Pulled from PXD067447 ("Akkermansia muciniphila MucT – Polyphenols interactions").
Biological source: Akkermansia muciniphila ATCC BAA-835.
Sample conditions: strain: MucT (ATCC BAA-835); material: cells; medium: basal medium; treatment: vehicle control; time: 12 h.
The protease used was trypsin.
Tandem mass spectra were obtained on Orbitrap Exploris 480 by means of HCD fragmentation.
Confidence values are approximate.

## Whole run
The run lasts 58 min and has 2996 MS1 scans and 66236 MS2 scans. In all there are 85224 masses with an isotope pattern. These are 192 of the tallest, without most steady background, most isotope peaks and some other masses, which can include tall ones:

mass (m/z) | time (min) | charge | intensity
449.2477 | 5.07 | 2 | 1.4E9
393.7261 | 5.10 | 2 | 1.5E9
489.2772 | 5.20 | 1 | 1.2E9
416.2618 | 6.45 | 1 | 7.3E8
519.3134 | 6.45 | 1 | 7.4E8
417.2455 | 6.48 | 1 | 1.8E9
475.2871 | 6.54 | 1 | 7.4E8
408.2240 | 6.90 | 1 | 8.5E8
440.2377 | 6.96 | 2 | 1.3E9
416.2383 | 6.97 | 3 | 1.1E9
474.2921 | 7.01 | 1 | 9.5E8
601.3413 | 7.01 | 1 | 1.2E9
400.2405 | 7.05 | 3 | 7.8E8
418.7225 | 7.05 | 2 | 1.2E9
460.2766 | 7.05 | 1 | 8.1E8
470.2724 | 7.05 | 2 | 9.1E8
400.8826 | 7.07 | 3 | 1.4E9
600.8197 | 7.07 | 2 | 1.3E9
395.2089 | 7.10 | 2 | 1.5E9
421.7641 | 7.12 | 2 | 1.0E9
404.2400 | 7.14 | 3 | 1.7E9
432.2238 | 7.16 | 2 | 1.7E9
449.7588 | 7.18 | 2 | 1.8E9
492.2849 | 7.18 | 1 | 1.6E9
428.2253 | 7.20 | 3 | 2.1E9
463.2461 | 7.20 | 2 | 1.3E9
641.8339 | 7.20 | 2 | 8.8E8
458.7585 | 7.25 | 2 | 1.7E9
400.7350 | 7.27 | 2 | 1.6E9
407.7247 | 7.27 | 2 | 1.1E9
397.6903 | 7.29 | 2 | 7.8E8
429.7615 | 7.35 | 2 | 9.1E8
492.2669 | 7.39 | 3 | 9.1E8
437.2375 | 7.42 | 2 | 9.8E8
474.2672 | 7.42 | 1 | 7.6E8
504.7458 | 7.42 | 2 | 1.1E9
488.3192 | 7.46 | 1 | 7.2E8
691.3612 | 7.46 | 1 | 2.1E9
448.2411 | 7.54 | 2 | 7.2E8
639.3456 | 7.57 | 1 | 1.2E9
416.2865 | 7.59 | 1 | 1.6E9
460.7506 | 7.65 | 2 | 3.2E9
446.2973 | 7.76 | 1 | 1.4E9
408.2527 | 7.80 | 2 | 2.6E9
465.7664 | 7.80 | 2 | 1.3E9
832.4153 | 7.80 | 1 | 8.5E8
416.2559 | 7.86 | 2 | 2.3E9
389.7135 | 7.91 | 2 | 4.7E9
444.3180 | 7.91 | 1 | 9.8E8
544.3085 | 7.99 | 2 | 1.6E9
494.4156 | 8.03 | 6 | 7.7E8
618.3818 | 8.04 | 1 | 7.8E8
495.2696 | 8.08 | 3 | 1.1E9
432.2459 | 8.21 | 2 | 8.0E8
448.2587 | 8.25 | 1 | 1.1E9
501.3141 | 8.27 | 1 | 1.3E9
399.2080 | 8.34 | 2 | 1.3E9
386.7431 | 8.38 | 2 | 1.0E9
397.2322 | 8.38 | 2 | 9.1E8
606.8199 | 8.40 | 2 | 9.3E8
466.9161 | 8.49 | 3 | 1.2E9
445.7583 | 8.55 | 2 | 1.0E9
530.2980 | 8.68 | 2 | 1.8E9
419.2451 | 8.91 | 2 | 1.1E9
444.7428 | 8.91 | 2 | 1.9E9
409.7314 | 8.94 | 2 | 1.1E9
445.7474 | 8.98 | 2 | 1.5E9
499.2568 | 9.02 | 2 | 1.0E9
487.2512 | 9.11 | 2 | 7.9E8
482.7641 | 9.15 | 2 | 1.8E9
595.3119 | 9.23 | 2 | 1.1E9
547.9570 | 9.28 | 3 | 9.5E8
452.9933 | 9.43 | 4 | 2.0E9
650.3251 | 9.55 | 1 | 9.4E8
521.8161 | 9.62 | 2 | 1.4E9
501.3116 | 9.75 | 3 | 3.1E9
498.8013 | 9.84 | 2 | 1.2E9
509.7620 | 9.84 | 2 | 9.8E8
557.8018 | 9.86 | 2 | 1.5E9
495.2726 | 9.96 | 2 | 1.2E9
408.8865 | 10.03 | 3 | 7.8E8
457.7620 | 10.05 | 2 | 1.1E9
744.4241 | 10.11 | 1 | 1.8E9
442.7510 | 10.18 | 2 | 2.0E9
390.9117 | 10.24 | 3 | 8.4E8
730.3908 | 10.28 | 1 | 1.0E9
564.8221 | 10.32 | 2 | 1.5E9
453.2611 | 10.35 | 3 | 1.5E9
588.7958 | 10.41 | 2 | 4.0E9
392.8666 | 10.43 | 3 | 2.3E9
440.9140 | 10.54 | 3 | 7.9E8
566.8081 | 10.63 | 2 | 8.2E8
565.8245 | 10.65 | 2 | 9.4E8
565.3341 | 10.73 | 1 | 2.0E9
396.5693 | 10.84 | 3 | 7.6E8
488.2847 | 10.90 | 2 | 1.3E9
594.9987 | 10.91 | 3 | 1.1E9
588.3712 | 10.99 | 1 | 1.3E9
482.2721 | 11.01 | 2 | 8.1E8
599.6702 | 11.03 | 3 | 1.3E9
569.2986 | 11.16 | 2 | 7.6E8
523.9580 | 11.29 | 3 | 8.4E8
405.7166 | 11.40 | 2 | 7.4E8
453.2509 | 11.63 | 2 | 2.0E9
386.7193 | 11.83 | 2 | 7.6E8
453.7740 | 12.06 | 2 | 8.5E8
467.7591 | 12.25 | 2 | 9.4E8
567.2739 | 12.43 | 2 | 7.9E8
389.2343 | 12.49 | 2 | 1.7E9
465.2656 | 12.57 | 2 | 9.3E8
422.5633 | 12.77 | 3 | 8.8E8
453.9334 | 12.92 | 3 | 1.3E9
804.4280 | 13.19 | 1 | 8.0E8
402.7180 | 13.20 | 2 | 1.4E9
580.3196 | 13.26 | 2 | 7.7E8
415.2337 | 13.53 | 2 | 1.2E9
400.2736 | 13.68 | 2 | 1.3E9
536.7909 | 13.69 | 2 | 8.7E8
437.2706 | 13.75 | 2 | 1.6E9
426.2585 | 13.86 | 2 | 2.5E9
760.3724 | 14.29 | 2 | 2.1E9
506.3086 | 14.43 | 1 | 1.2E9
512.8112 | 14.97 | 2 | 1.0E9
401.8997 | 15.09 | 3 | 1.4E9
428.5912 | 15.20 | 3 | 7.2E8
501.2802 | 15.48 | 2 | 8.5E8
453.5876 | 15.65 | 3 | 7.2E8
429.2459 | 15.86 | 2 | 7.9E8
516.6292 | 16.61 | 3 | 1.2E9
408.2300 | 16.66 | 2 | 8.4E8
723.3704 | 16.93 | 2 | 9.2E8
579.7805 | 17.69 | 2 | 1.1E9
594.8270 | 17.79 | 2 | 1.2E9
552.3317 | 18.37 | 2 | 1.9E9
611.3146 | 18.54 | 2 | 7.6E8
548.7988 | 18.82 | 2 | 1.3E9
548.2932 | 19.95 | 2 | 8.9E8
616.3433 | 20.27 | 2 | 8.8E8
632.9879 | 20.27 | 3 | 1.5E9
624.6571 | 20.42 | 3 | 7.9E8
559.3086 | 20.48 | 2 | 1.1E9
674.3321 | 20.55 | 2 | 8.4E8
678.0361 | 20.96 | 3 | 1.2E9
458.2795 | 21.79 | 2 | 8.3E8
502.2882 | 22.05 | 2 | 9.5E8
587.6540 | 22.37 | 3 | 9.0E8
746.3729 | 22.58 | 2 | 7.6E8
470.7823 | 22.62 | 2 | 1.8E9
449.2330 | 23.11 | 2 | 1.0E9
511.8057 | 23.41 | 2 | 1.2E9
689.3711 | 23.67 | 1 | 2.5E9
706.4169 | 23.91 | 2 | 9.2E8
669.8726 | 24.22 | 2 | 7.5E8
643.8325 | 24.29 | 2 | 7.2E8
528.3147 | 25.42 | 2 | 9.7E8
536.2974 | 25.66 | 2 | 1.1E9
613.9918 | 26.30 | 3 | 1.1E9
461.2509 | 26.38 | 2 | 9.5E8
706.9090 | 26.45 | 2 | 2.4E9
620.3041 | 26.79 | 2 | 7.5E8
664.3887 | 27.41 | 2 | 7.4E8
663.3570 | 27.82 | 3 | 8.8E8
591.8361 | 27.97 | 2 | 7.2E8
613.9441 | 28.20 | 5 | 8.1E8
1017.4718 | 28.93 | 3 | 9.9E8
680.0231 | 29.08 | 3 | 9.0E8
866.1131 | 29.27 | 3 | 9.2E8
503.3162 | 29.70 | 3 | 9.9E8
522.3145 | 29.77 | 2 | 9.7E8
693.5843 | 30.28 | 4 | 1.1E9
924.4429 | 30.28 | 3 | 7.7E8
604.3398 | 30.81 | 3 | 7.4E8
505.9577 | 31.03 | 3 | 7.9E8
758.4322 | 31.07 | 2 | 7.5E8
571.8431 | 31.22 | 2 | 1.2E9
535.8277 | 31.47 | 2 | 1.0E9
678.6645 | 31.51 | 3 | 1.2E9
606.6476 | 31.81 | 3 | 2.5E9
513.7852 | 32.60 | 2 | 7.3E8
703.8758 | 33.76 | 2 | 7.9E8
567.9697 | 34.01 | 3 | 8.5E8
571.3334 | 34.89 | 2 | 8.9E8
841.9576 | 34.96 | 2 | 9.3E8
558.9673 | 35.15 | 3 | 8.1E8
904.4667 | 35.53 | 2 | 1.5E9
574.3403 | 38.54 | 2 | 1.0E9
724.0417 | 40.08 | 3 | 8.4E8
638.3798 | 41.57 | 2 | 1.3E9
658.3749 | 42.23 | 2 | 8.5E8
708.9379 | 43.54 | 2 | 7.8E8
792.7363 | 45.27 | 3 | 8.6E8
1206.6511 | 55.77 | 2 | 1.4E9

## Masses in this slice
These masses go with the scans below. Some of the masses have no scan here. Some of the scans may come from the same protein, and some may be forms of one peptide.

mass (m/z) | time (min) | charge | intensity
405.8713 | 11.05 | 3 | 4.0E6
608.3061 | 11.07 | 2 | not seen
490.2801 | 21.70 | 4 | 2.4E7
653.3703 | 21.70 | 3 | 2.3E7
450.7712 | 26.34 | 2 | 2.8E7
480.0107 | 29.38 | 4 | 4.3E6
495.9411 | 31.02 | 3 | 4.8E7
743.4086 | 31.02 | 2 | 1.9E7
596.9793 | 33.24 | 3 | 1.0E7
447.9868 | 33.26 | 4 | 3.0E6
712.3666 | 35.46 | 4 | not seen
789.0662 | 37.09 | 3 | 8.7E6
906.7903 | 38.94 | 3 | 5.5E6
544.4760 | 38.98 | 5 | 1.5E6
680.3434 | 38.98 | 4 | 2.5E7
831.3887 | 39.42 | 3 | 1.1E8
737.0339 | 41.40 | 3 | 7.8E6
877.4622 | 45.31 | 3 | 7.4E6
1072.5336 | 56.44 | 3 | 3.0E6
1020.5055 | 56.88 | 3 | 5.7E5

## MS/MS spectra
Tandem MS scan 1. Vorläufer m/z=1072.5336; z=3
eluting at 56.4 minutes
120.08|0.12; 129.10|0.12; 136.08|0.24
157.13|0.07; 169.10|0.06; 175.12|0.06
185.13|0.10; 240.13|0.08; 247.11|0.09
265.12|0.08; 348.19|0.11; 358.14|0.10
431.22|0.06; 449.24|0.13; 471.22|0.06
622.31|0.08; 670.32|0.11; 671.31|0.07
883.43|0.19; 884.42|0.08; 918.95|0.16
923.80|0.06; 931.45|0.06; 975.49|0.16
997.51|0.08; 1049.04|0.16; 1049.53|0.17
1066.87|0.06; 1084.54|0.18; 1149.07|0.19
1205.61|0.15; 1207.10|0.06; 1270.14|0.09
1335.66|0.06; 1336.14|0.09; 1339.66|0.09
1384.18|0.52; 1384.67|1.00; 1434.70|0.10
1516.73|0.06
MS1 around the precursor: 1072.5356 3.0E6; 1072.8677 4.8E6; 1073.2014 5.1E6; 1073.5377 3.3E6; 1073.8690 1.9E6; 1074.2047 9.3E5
Ions assigned:
- y1, 175.12
- y5, 622.31
- y8, 997.51
- y12, 1339.66
- y12++, 670.32
- y16++, 883.43
- y17++, 918.95
- y18++, 975.49
- y19++, 1049.04
- y20++, 1084.54
- y21++, 1149.07
- y22++, 1205.61
- y23++, 1270.14
- y24++, 1335.66
- y25++, 1384.18
- y26++, 1434.70
- b2, 185.13
- b3, 348.19
- b4, 449.24
- b4-H2O, 431.22
- a2, 157.13
- prec-NH3+++, 1066.87
- int AP, 169.10
- int YT-H2O, 247.11
- int YT, 265.12
- int PME, 358.14
- int PMEL, 471.22
- int PMELEA, 671.31
- F immonium, 120.08
- Y immonium, 136.08
- y25++ isotope, 1384.67
What it could be: {"LAYTPMELEAFLAPLTDAGVDIFDCSTRR": "99%"}

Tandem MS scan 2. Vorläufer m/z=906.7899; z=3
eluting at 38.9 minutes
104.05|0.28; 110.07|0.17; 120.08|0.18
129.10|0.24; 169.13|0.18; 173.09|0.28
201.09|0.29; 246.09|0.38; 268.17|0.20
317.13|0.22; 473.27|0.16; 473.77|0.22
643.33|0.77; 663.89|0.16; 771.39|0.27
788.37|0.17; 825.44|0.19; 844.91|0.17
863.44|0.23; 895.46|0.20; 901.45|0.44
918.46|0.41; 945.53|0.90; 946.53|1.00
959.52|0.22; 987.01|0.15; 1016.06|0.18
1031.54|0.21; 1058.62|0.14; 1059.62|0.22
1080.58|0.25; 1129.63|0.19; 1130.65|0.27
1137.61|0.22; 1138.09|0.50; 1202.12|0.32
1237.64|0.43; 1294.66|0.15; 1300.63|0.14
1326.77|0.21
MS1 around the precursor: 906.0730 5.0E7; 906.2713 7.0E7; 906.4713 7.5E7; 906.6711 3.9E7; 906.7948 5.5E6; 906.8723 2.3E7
Ions assigned:
- y5, 643.33
- y6, 771.39
- y7, 918.46
- y8, 1031.54
- b2, 246.09
- b3, 317.13
- M immonium, 104.05
- H immonium, 110.07
- F immonium, 120.08
What it could be: {"MNAQDELKIRDMEILFQPFHSR": "90%"}

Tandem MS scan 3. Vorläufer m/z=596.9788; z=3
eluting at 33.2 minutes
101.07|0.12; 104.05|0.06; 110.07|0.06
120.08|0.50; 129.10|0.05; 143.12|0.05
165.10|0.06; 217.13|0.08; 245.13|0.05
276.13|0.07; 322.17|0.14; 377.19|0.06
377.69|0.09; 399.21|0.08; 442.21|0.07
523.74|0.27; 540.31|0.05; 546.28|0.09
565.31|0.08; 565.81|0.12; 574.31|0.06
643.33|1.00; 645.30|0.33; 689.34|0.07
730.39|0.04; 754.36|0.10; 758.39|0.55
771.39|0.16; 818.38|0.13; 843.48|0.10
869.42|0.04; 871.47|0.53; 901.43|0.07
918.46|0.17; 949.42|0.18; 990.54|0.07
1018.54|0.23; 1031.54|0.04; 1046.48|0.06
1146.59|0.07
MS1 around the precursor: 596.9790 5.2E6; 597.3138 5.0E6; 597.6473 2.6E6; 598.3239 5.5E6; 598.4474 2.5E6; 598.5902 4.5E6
Against scan 2, this peptide measures about 929.43 Da lighter. Recurring here: that scan's y5, y6, y7 and y8.
Ions assigned:
- y3, 399.21
- y4, 546.28
- y5, 643.33
- y5++, 322.17
- y6, 771.39
- y7, 918.46
- y8, 1031.54
- b5, 645.30
- b6, 758.39
- b7, 871.47
- b8, 1018.54
- b9, 1146.59
- y6-NH3, 754.36
- y6-H2O++, 377.19
- y6-NH3++, 377.69
- y7-NH3, 901.43
- a6, 730.39
- a7, 843.48
- a8, 990.54
- int FQ, 276.13
- Q immonium, 101.07
- M immonium, 104.05
- H immonium, 110.07
- F immonium, 120.08
What it could be: {"IRDMEILFQPFHSR": "99%"}
Likely also present: FPMEDWVGGR (2+, m/z 597.27): b2 245.13, y5 574.31, y6 689.34, y7 818.38, y8 949.42, y9 1046.48

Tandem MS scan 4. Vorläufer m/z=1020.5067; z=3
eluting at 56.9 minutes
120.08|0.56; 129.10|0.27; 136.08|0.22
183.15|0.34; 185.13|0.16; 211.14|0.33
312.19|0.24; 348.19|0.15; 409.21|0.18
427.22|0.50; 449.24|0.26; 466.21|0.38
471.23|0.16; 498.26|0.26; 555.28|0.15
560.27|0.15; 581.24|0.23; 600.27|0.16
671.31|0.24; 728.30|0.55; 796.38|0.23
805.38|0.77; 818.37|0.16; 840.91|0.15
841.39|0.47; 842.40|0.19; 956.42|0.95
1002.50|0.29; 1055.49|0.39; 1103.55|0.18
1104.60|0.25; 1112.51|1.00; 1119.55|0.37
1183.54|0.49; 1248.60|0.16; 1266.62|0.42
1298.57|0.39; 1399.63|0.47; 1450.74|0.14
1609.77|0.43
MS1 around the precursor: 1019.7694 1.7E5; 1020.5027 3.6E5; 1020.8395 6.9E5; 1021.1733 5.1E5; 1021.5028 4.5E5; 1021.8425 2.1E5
Against scan 1, the neutral mass is about 156.08 Da lighter. Shared peaks include scan 1's b2, b3 and b4. Moved by the same mass, divided by the ion's charge: that scan's y16++ to 805.38 (y15++ here), y17++ to 840.91 (y16++ here).
Ions assigned:
- y4, 466.21
- y5, 581.24
- y6, 728.30
- y7, 841.39
- y8, 956.42
- y9, 1055.49
- y10, 1112.51
- y11, 1183.54
- y12, 1298.57
- y13, 1399.63
- y15, 1609.77
- y15++, 805.38
- y16++, 840.91
- b2, 185.13
- b3, 348.19
- b4, 449.24
- b10, 1119.55
- b11, 1266.62
- b13, 1450.74
- y15-H2O++, 796.38
- b11-H2O, 1248.60
- int PL-CO, 183.15
- int PL, 211.14
- int PLT, 312.19
- int PLTD, 427.22
- int PMEL, 471.23
- int PLTDA, 498.26
- int PLTDAG, 555.28
- int PMELE, 600.27
- int PMELEA, 671.31
- F immonium, 120.08
- Y immonium, 136.08
What it could be: {"LAYTPMELEAFLAPLTDAGVDIFDCSTR": "90%"}

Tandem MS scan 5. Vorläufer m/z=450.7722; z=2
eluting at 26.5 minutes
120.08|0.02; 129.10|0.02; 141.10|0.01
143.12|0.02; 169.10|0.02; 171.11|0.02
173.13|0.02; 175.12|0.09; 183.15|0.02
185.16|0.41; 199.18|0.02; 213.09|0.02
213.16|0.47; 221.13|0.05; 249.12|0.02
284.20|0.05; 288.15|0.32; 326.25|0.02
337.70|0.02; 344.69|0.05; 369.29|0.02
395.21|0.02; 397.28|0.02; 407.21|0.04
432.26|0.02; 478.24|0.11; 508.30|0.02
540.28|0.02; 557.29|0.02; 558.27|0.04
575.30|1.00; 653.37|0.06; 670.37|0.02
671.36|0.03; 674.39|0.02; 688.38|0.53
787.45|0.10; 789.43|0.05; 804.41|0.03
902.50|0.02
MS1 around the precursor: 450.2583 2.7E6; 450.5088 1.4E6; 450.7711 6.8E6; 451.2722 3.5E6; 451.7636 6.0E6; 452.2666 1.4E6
Ions assigned:
- y1, 175.12
- y3, 407.21
- y4, 478.24
- y5, 575.30
- y5++, 288.15
- y6, 688.38
- y6++, 344.69
- y7, 787.45
- b2, 213.16
- b3, 326.25
- y5-H2O, 557.29
- y5-NH3, 558.27
- y6-H2O, 670.37
- y6-NH3, 671.36
- a2, 185.16
- int PA-CO, 141.10
- int PA, 169.10
What it could be: {"IVLPAMTR": "50%", "LVLPAMTR": "50%"}
I/L variants: identical fragment masses.

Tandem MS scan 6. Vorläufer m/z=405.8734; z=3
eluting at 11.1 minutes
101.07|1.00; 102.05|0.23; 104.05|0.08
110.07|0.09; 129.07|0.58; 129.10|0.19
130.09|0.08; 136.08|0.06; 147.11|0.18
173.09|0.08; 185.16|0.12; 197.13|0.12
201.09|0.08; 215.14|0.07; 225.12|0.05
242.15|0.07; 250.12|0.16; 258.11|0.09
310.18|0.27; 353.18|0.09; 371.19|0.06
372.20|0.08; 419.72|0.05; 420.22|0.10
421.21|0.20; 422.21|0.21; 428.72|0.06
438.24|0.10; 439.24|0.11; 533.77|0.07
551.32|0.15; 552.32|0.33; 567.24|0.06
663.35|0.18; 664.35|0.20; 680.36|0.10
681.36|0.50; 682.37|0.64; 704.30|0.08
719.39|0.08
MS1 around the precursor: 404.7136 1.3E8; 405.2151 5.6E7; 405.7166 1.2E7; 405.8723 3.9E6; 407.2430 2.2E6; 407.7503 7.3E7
Ions assigned:
- y1, 147.11
- y2, 250.12
- y5, 567.24
- y6, 704.30
- y1-H2O, 129.10
- y1-NH3, 130.09
- a2, 185.16
- E immonium, 102.05
- H immonium, 110.07
What it could be: {"VLEAVHTTDCK": "90%"}
Likely also present: GAEIQYK (2+, m/z 404.71): b2 129.07, b3 258.11, y2 310.18, b4 371.19, y3 438.24, y4 551.32, y5 680.36

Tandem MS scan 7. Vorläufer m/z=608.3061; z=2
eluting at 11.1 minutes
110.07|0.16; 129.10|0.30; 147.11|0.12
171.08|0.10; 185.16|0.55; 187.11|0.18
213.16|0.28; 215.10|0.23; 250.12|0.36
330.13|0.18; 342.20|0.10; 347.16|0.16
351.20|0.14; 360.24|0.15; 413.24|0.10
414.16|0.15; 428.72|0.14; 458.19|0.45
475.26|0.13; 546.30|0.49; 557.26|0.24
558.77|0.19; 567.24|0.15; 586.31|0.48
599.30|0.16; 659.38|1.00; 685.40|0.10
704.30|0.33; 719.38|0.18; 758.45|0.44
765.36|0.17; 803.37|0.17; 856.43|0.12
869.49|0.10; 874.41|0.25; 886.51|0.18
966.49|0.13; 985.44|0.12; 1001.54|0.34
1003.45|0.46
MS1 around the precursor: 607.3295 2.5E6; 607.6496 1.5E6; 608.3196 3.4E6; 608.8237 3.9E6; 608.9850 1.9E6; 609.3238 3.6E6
Same neutral mass as scan 6, at another charge and at about the same time. The peaks in common include scan 6's y1, y2, y5 and y6.
Ions assigned:
- y1, 147.11
- y2, 250.12
- y5, 567.24
- y6, 704.30
- y7, 803.37
- y8, 874.41
- y9, 1003.45
- y10++, 558.77
- b2, 213.16
- b3, 342.20
- b4, 413.24
- b9, 966.49
- y1-H2O, 129.10
- y9-H2O, 985.44
- a2, 185.16
- prec-H2O++, 599.30
- H immonium, 110.07
What it could be: {"VLEAVHTTDCK": "99%"}

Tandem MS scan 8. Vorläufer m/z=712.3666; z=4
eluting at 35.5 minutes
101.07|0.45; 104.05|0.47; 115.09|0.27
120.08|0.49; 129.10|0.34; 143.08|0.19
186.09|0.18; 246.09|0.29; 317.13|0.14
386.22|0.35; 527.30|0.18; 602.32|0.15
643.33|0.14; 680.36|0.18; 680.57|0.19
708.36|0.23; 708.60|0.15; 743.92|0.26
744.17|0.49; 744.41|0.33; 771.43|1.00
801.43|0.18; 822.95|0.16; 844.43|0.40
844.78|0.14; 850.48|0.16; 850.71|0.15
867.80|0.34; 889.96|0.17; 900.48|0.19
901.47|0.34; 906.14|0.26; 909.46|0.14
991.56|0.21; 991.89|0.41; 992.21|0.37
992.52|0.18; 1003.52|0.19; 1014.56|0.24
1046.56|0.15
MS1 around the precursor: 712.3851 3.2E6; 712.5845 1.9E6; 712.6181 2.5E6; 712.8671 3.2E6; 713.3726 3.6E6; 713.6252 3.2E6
Compared with scan 2, the neutral mass is about 128.09 Da heavier. The peaks in common include scan 2's b2 and b3. Shifted by that mass: that scan's y5 to 771.43 (y6 here).
Ions assigned:
- y4, 527.30
- y6, 771.43
- y6++, 386.22
- y19+++, 801.43
- y21+++, 867.80
- b2, 246.09
- b3, 317.13
- y1-H2O, 129.10
- Q immonium, 101.07
- M immonium, 104.05
- F immonium, 120.08
What it could be: {"MNAQDELKIRDMEILFQPFHSRK": "90%"}

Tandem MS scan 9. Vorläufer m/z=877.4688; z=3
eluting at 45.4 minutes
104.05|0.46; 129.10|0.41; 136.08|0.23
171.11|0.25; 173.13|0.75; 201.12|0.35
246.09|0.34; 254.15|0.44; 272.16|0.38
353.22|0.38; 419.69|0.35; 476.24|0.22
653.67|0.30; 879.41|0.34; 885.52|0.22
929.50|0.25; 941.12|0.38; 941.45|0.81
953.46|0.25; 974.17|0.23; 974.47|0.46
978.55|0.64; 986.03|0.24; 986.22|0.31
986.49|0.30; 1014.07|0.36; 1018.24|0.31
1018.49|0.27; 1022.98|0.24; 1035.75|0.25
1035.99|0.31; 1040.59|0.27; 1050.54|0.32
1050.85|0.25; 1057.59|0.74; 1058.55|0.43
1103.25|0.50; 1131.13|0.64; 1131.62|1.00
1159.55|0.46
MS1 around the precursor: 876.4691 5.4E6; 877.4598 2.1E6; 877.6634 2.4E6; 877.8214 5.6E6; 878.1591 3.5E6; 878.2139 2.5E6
Ions assigned: nothing assigned
What it could be: no confident match

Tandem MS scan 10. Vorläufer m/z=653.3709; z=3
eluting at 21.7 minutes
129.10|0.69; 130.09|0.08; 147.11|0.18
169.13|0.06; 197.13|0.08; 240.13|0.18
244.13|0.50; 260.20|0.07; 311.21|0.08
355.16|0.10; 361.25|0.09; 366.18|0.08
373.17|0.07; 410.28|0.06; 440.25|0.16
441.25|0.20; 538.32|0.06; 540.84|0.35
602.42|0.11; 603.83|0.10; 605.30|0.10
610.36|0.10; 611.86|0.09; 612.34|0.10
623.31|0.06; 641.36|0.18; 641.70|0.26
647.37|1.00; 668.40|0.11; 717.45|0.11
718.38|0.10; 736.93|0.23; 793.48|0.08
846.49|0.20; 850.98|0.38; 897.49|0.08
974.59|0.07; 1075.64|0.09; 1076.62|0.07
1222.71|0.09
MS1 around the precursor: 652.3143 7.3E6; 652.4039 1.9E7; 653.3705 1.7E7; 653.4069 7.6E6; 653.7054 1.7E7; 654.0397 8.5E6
Ions assigned:
- y1, 147.11
- y2, 260.20
- y3, 361.25
- y5, 602.42
- y6, 717.45
- y7, 846.49
- y8, 974.59
- y9, 1075.64
- y9++, 538.32
- y10, 1222.71
- y10++, 611.86
- y11++, 668.40
- y12++, 736.93
- y13++, 793.48
- y14++, 850.98
- y15+++, 610.36
- b3, 373.17
- b5, 623.31
- y1-H2O, 129.10
- y1-NH3, 130.09
- b2-H2O, 240.13
- b3-H2O, 355.16
- b5-H2O, 605.30
- b6-H2O, 718.38
- b15-H2O++, 897.49
- prec-H2O+++, 647.37
- int KD, 244.13
- int DIH, 366.18
What it could be: {"EKDIHLFTKEDLKTLK": "99%"}

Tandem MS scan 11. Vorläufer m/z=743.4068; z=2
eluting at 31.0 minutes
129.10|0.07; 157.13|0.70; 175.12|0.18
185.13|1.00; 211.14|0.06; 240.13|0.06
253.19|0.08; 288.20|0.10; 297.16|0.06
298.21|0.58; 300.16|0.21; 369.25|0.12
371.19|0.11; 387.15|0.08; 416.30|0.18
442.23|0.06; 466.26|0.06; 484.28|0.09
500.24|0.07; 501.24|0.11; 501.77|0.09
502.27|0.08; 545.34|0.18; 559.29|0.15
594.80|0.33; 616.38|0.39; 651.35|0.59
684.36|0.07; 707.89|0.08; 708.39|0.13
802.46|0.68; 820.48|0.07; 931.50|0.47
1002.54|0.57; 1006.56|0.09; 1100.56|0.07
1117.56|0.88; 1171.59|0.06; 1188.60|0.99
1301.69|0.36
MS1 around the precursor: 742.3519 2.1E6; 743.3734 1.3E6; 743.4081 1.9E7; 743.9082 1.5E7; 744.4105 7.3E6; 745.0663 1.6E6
Ions assigned:
- y1, 175.12
- y2, 288.20
- y3, 416.30
- y4, 545.34
- y5, 616.38
- y6, 802.46
- y7, 931.50
- y8, 1002.54
- y8++, 501.77
- y9, 1117.56
- y9++, 559.29
- y10, 1188.60
- y10++, 594.80
- y11, 1301.69
- y11++, 651.35
- y12++, 707.89
- b2, 185.13
- b3, 298.21
- b4, 369.25
- b5, 484.28
- b7, 684.36
- b5-H2O, 466.26
- a2, 157.13
- int LAD, 300.16
- int LADA, 371.19
- int ADAE, 387.15
- y12++ isotope, 708.39
What it could be: {"ALLADAEWAEKIR": "99%"}

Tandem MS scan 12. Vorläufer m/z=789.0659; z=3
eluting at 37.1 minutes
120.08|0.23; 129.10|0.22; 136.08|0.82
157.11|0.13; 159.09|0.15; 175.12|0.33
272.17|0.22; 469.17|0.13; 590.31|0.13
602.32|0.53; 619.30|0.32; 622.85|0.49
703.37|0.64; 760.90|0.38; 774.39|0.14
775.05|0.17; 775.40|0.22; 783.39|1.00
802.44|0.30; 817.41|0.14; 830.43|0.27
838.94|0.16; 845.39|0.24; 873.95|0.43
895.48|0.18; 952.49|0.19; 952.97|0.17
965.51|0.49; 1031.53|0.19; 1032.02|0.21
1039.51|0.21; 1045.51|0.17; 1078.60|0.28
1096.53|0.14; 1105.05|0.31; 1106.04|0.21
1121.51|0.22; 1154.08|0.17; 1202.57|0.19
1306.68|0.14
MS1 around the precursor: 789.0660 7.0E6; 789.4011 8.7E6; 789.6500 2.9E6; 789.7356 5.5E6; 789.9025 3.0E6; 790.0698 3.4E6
Ions assigned:
- y1, 175.12
- y5, 590.31
- y11++, 622.85
- y13++, 760.90
- y15++, 873.95
- y18++, 1105.05
- b4, 619.30
- b6, 845.39
- b8, 1121.51
- b16++, 952.49
- b17++, 1045.51
- y1-H2O, 157.11
- y18-NH3++, 1096.53
- prec-NH3+++, 783.39
- F immonium, 120.08
- W immonium, 159.09
What it could be: {"RFWEPEFEGTRLNLAGWTR": "99%"}
Likely also present: SKDLFTSPYYYIQQNDIIYVTPSDRK (4+, m/z 789.40): y5 602.32, y6 703.37, y7 802.44, y8 965.51, b9 1039.51, y9 1078.60, b10 1202.57

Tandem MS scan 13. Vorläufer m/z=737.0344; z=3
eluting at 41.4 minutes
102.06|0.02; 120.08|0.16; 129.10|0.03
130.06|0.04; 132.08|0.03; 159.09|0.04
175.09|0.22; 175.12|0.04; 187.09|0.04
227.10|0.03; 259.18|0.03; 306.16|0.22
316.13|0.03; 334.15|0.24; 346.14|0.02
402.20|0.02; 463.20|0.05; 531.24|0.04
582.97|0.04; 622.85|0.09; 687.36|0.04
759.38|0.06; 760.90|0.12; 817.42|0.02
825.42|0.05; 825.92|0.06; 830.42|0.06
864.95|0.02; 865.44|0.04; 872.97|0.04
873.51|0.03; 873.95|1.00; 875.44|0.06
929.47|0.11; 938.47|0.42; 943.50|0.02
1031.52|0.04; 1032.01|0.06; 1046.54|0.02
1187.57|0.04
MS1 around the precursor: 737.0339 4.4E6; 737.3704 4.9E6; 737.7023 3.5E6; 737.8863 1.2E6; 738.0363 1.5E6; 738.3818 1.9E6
Relative to scan 12, the neutral mass is about 156.09 Da lighter. The peaks in common include scan 12's y1, y11++, y13++ and y15++. Moved by the same mass: scan 12's b4 to 463.20 (b3 here).
Ions assigned:
- y1, 175.12
- y7, 817.42
- y11++, 622.85
- y12++, 687.36
- y13++, 760.90
- y14++, 825.42
- y15++, 873.95
- y15+++, 582.97
- y16++, 938.47
- y17++, 1031.52
- b2, 334.15
- b3, 463.20
- y15-H2O++, 864.95
- y15-NH3++, 865.44
- y16-H2O++, 929.47
- a2, 306.16
- int EP, 227.10
- int WE, 316.13
- E immonium, 102.06
- F immonium, 120.08
- W immonium, 159.09
- y14++ isotope, 825.92
What it could be: {"FWEPEFEGTRLNLAGWTR": "99%"}

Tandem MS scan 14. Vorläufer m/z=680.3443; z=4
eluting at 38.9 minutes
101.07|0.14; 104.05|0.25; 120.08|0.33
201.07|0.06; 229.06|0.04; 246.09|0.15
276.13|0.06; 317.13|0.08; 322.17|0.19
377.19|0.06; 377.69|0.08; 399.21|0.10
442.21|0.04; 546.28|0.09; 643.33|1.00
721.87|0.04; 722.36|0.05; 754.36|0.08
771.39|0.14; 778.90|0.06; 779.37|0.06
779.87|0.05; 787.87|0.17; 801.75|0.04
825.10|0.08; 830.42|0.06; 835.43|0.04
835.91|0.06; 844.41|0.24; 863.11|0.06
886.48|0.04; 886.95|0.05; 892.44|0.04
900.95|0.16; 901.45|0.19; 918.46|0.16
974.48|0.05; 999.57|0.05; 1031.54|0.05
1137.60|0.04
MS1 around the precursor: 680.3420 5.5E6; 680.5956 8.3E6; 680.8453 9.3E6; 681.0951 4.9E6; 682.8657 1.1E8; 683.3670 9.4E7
The same neutral mass as scan 2, at another charge and at about the same time. Shared peaks include scan 2's b2, b3, y5, y6, y7 and y8.
Ions assigned:
- y3, 399.21
- y4, 546.28
- y5, 643.33
- y5++, 322.17
- y6, 771.39
- y7, 918.46
- y8, 1031.54
- y18++, 1137.60
- y20+++, 825.10
- y21+++, 863.11
- b2, 246.09
- b3, 317.13
- b13++, 787.87
- b14++, 844.41
- b15++, 900.95
- b16++, 974.48
- y6-NH3, 754.36
- y6-H2O++, 377.19
- y6-NH3++, 377.69
- b2-NH3, 229.06
- b15-NH3++, 892.44
- int FQ, 276.13
- Q immonium, 101.07
- M immonium, 104.05
- F immonium, 120.08
- b15++ isotope, 901.45
What it could be: {"MNAQDELKIRDMEILFQPFHSR": "99%"}

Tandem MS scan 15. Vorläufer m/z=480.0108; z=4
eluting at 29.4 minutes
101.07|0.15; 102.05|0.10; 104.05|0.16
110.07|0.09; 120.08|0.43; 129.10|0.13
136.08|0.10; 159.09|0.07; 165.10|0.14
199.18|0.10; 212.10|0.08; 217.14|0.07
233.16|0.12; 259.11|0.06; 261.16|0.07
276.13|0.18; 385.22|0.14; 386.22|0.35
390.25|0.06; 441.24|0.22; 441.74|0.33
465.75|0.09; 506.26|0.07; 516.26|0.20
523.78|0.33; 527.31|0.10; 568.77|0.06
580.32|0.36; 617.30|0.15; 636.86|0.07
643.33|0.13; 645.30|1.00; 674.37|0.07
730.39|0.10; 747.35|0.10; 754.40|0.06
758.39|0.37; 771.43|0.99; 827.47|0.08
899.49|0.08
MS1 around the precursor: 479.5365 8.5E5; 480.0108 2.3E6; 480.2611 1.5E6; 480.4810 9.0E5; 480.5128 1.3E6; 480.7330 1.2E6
Relative to scan 3, this peptide measures about 128.10 Da heavier. Shared peaks include scan 3's b5 and b6. Shifted by that mass, divided by the ion's charge: scan 3's y3 to 527.31 (y4 here), y4 to 674.37 (y5 here), y5 to 771.43 (y6 here), y5++ to 386.22 (y6++ here), y6 to 899.49 (y7 here).
Ions assigned:
- y3, 390.25
- y4, 527.31
- y5, 674.37
- y6, 771.43
- y6++, 386.22
- y7, 899.49
- y8++, 523.78
- y9++, 580.32
- y10++, 636.86
- b3, 385.22
- b4, 516.26
- b5, 645.30
- b6, 758.39
- y1-H2O, 129.10
- y6-NH3, 754.40
- y7-H2O++, 441.24
- y7-NH3++, 441.74
- a5, 617.30
- int LF-CO, 233.16
- int LF, 261.16
- int FQ, 276.13
- Q immonium, 101.07
- E immonium, 102.05
- M immonium, 104.05
- H immonium, 110.07
- F immonium, 120.08
What it could be: {"IRDMEILFQPFHSRK": "99%"}

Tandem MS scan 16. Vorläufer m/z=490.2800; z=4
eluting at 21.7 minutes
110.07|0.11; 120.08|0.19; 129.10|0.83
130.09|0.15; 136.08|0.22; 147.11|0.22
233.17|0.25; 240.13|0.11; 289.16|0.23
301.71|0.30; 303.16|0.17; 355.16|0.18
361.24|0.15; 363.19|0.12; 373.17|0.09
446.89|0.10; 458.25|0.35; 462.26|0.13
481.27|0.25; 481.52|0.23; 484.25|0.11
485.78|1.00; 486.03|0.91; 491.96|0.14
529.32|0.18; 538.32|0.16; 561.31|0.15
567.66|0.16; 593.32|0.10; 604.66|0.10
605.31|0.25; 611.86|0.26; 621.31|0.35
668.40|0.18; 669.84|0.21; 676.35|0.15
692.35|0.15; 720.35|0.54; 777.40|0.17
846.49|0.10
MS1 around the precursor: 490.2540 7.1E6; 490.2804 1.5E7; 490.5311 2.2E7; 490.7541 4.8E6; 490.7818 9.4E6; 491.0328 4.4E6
Same neutral mass as scan 10, at another charge and at about the same time. Recurring here: scan 10's b3, y1, y3, y7, y9++, y10++ and y11++.
Ions assigned:
- y1, 147.11
- y3, 361.24
- y5++, 301.71
- y7, 846.49
- y9++, 538.32
- y10++, 611.86
- y11++, 668.40
- y13+++, 529.32
- y14+++, 567.66
- b3, 373.17
- b15+++, 604.66
- y1-H2O, 129.10
- y1-NH3, 130.09
- b2-H2O, 240.13
- b3-H2O, 355.16
- b5-H2O, 605.31
- b5-H2O++, 303.16
- b11-H2O++, 669.84
- prec-H2O++++, 485.78
- H immonium, 110.07
- F immonium, 120.08
- prec-H2O++++ isotope, 486.03
What it could be: {"EKDIHLFTKEDLKTLK": "99%"}
Likely also present: RFPGYATDVVTDK (3+, m/z 490.25): b4 458.25, y4 462.26, b5 621.31, y6 676.35, b6 692.35, y7 777.40

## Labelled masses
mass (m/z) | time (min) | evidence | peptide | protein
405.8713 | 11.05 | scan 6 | VLEAVHTTDCK | 12-oxophytodienoate reductase (A0AAX0WIR2)
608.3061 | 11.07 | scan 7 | VLEAVHTTDCK | 12-oxophytodienoate reductase (A0AAX0WIR2)
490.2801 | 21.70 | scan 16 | EKDIHLFTKEDLKTLK | 12-oxophytodienoate reductase (A0AAX0WIR2)
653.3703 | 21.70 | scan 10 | EKDIHLFTKEDLKTLK | 12-oxophytodienoate reductase (A0AAX0WIR2)
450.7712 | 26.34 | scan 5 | IVLPAMTR (I or L uncertain) | 12-oxophytodienoate reductase (A0AAX0WIR2)
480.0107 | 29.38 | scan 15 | IRDMEILFQPFHSRK | 12-oxophytodienoate reductase (A0AAX0WIR2)
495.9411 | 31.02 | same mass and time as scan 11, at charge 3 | ALLADAEWAEKIR | 12-oxophytodienoate reductase (A0AAX0WIR2)
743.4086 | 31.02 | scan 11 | ALLADAEWAEKIR | 12-oxophytodienoate reductase (A0AAX0WIR2)
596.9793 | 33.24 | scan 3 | IRDMEILFQPFHSR | 12-oxophytodienoate reductase (A0AAX0WIR2)
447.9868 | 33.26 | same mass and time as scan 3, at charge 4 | IRDMEILFQPFHSR | 12-oxophytodienoate reductase (A0AAX0WIR2)
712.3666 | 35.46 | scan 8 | MNAQDELKIRDMEILFQPFHSRK | 12-oxophytodienoate reductase (A0AAX0WIR2)
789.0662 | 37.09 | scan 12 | RFWEPEFEGTRLNLAGWTR | a variant or close relative of 12-oxophytodienoate reductase (A0AAX0WIR2)
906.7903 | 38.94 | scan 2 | MNAQDELKIRDMEILFQPFHSR | 12-oxophytodienoate reductase (A0AAX0WIR2)
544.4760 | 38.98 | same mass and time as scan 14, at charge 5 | MNAQDELKIRDMEILFQPFHSR | 12-oxophytodienoate reductase (A0AAX0WIR2)
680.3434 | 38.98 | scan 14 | MNAQDELKIRDMEILFQPFHSR | 12-oxophytodienoate reductase (A0AAX0WIR2)
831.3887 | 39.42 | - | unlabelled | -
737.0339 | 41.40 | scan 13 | FWEPEFEGTRLNLAGWTR | a variant or close relative of 12-oxophytodienoate reductase (A0AAX0WIR2)
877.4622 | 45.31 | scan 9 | unlabelled | -
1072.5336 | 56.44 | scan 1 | LAYTPMELEAFLAPLTDAGVDIFDCSTRR | 12-oxophytodienoate reductase (A0AAX0WIR2)
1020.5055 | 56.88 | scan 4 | LAYTPMELEAFLAPLTDAGVDIFDCSTR | 12-oxophytodienoate reductase (A0AAX0WIR2)

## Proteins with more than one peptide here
- Scans 1, 2, 3, 4, 5, 6, 7, 8, 10, 11, 12, 13, 14, 15 and 16: 12 peptides of 12-oxophytodienoate reductase (CXT95_09850, A0AAX0WIR2) or of its close relatives.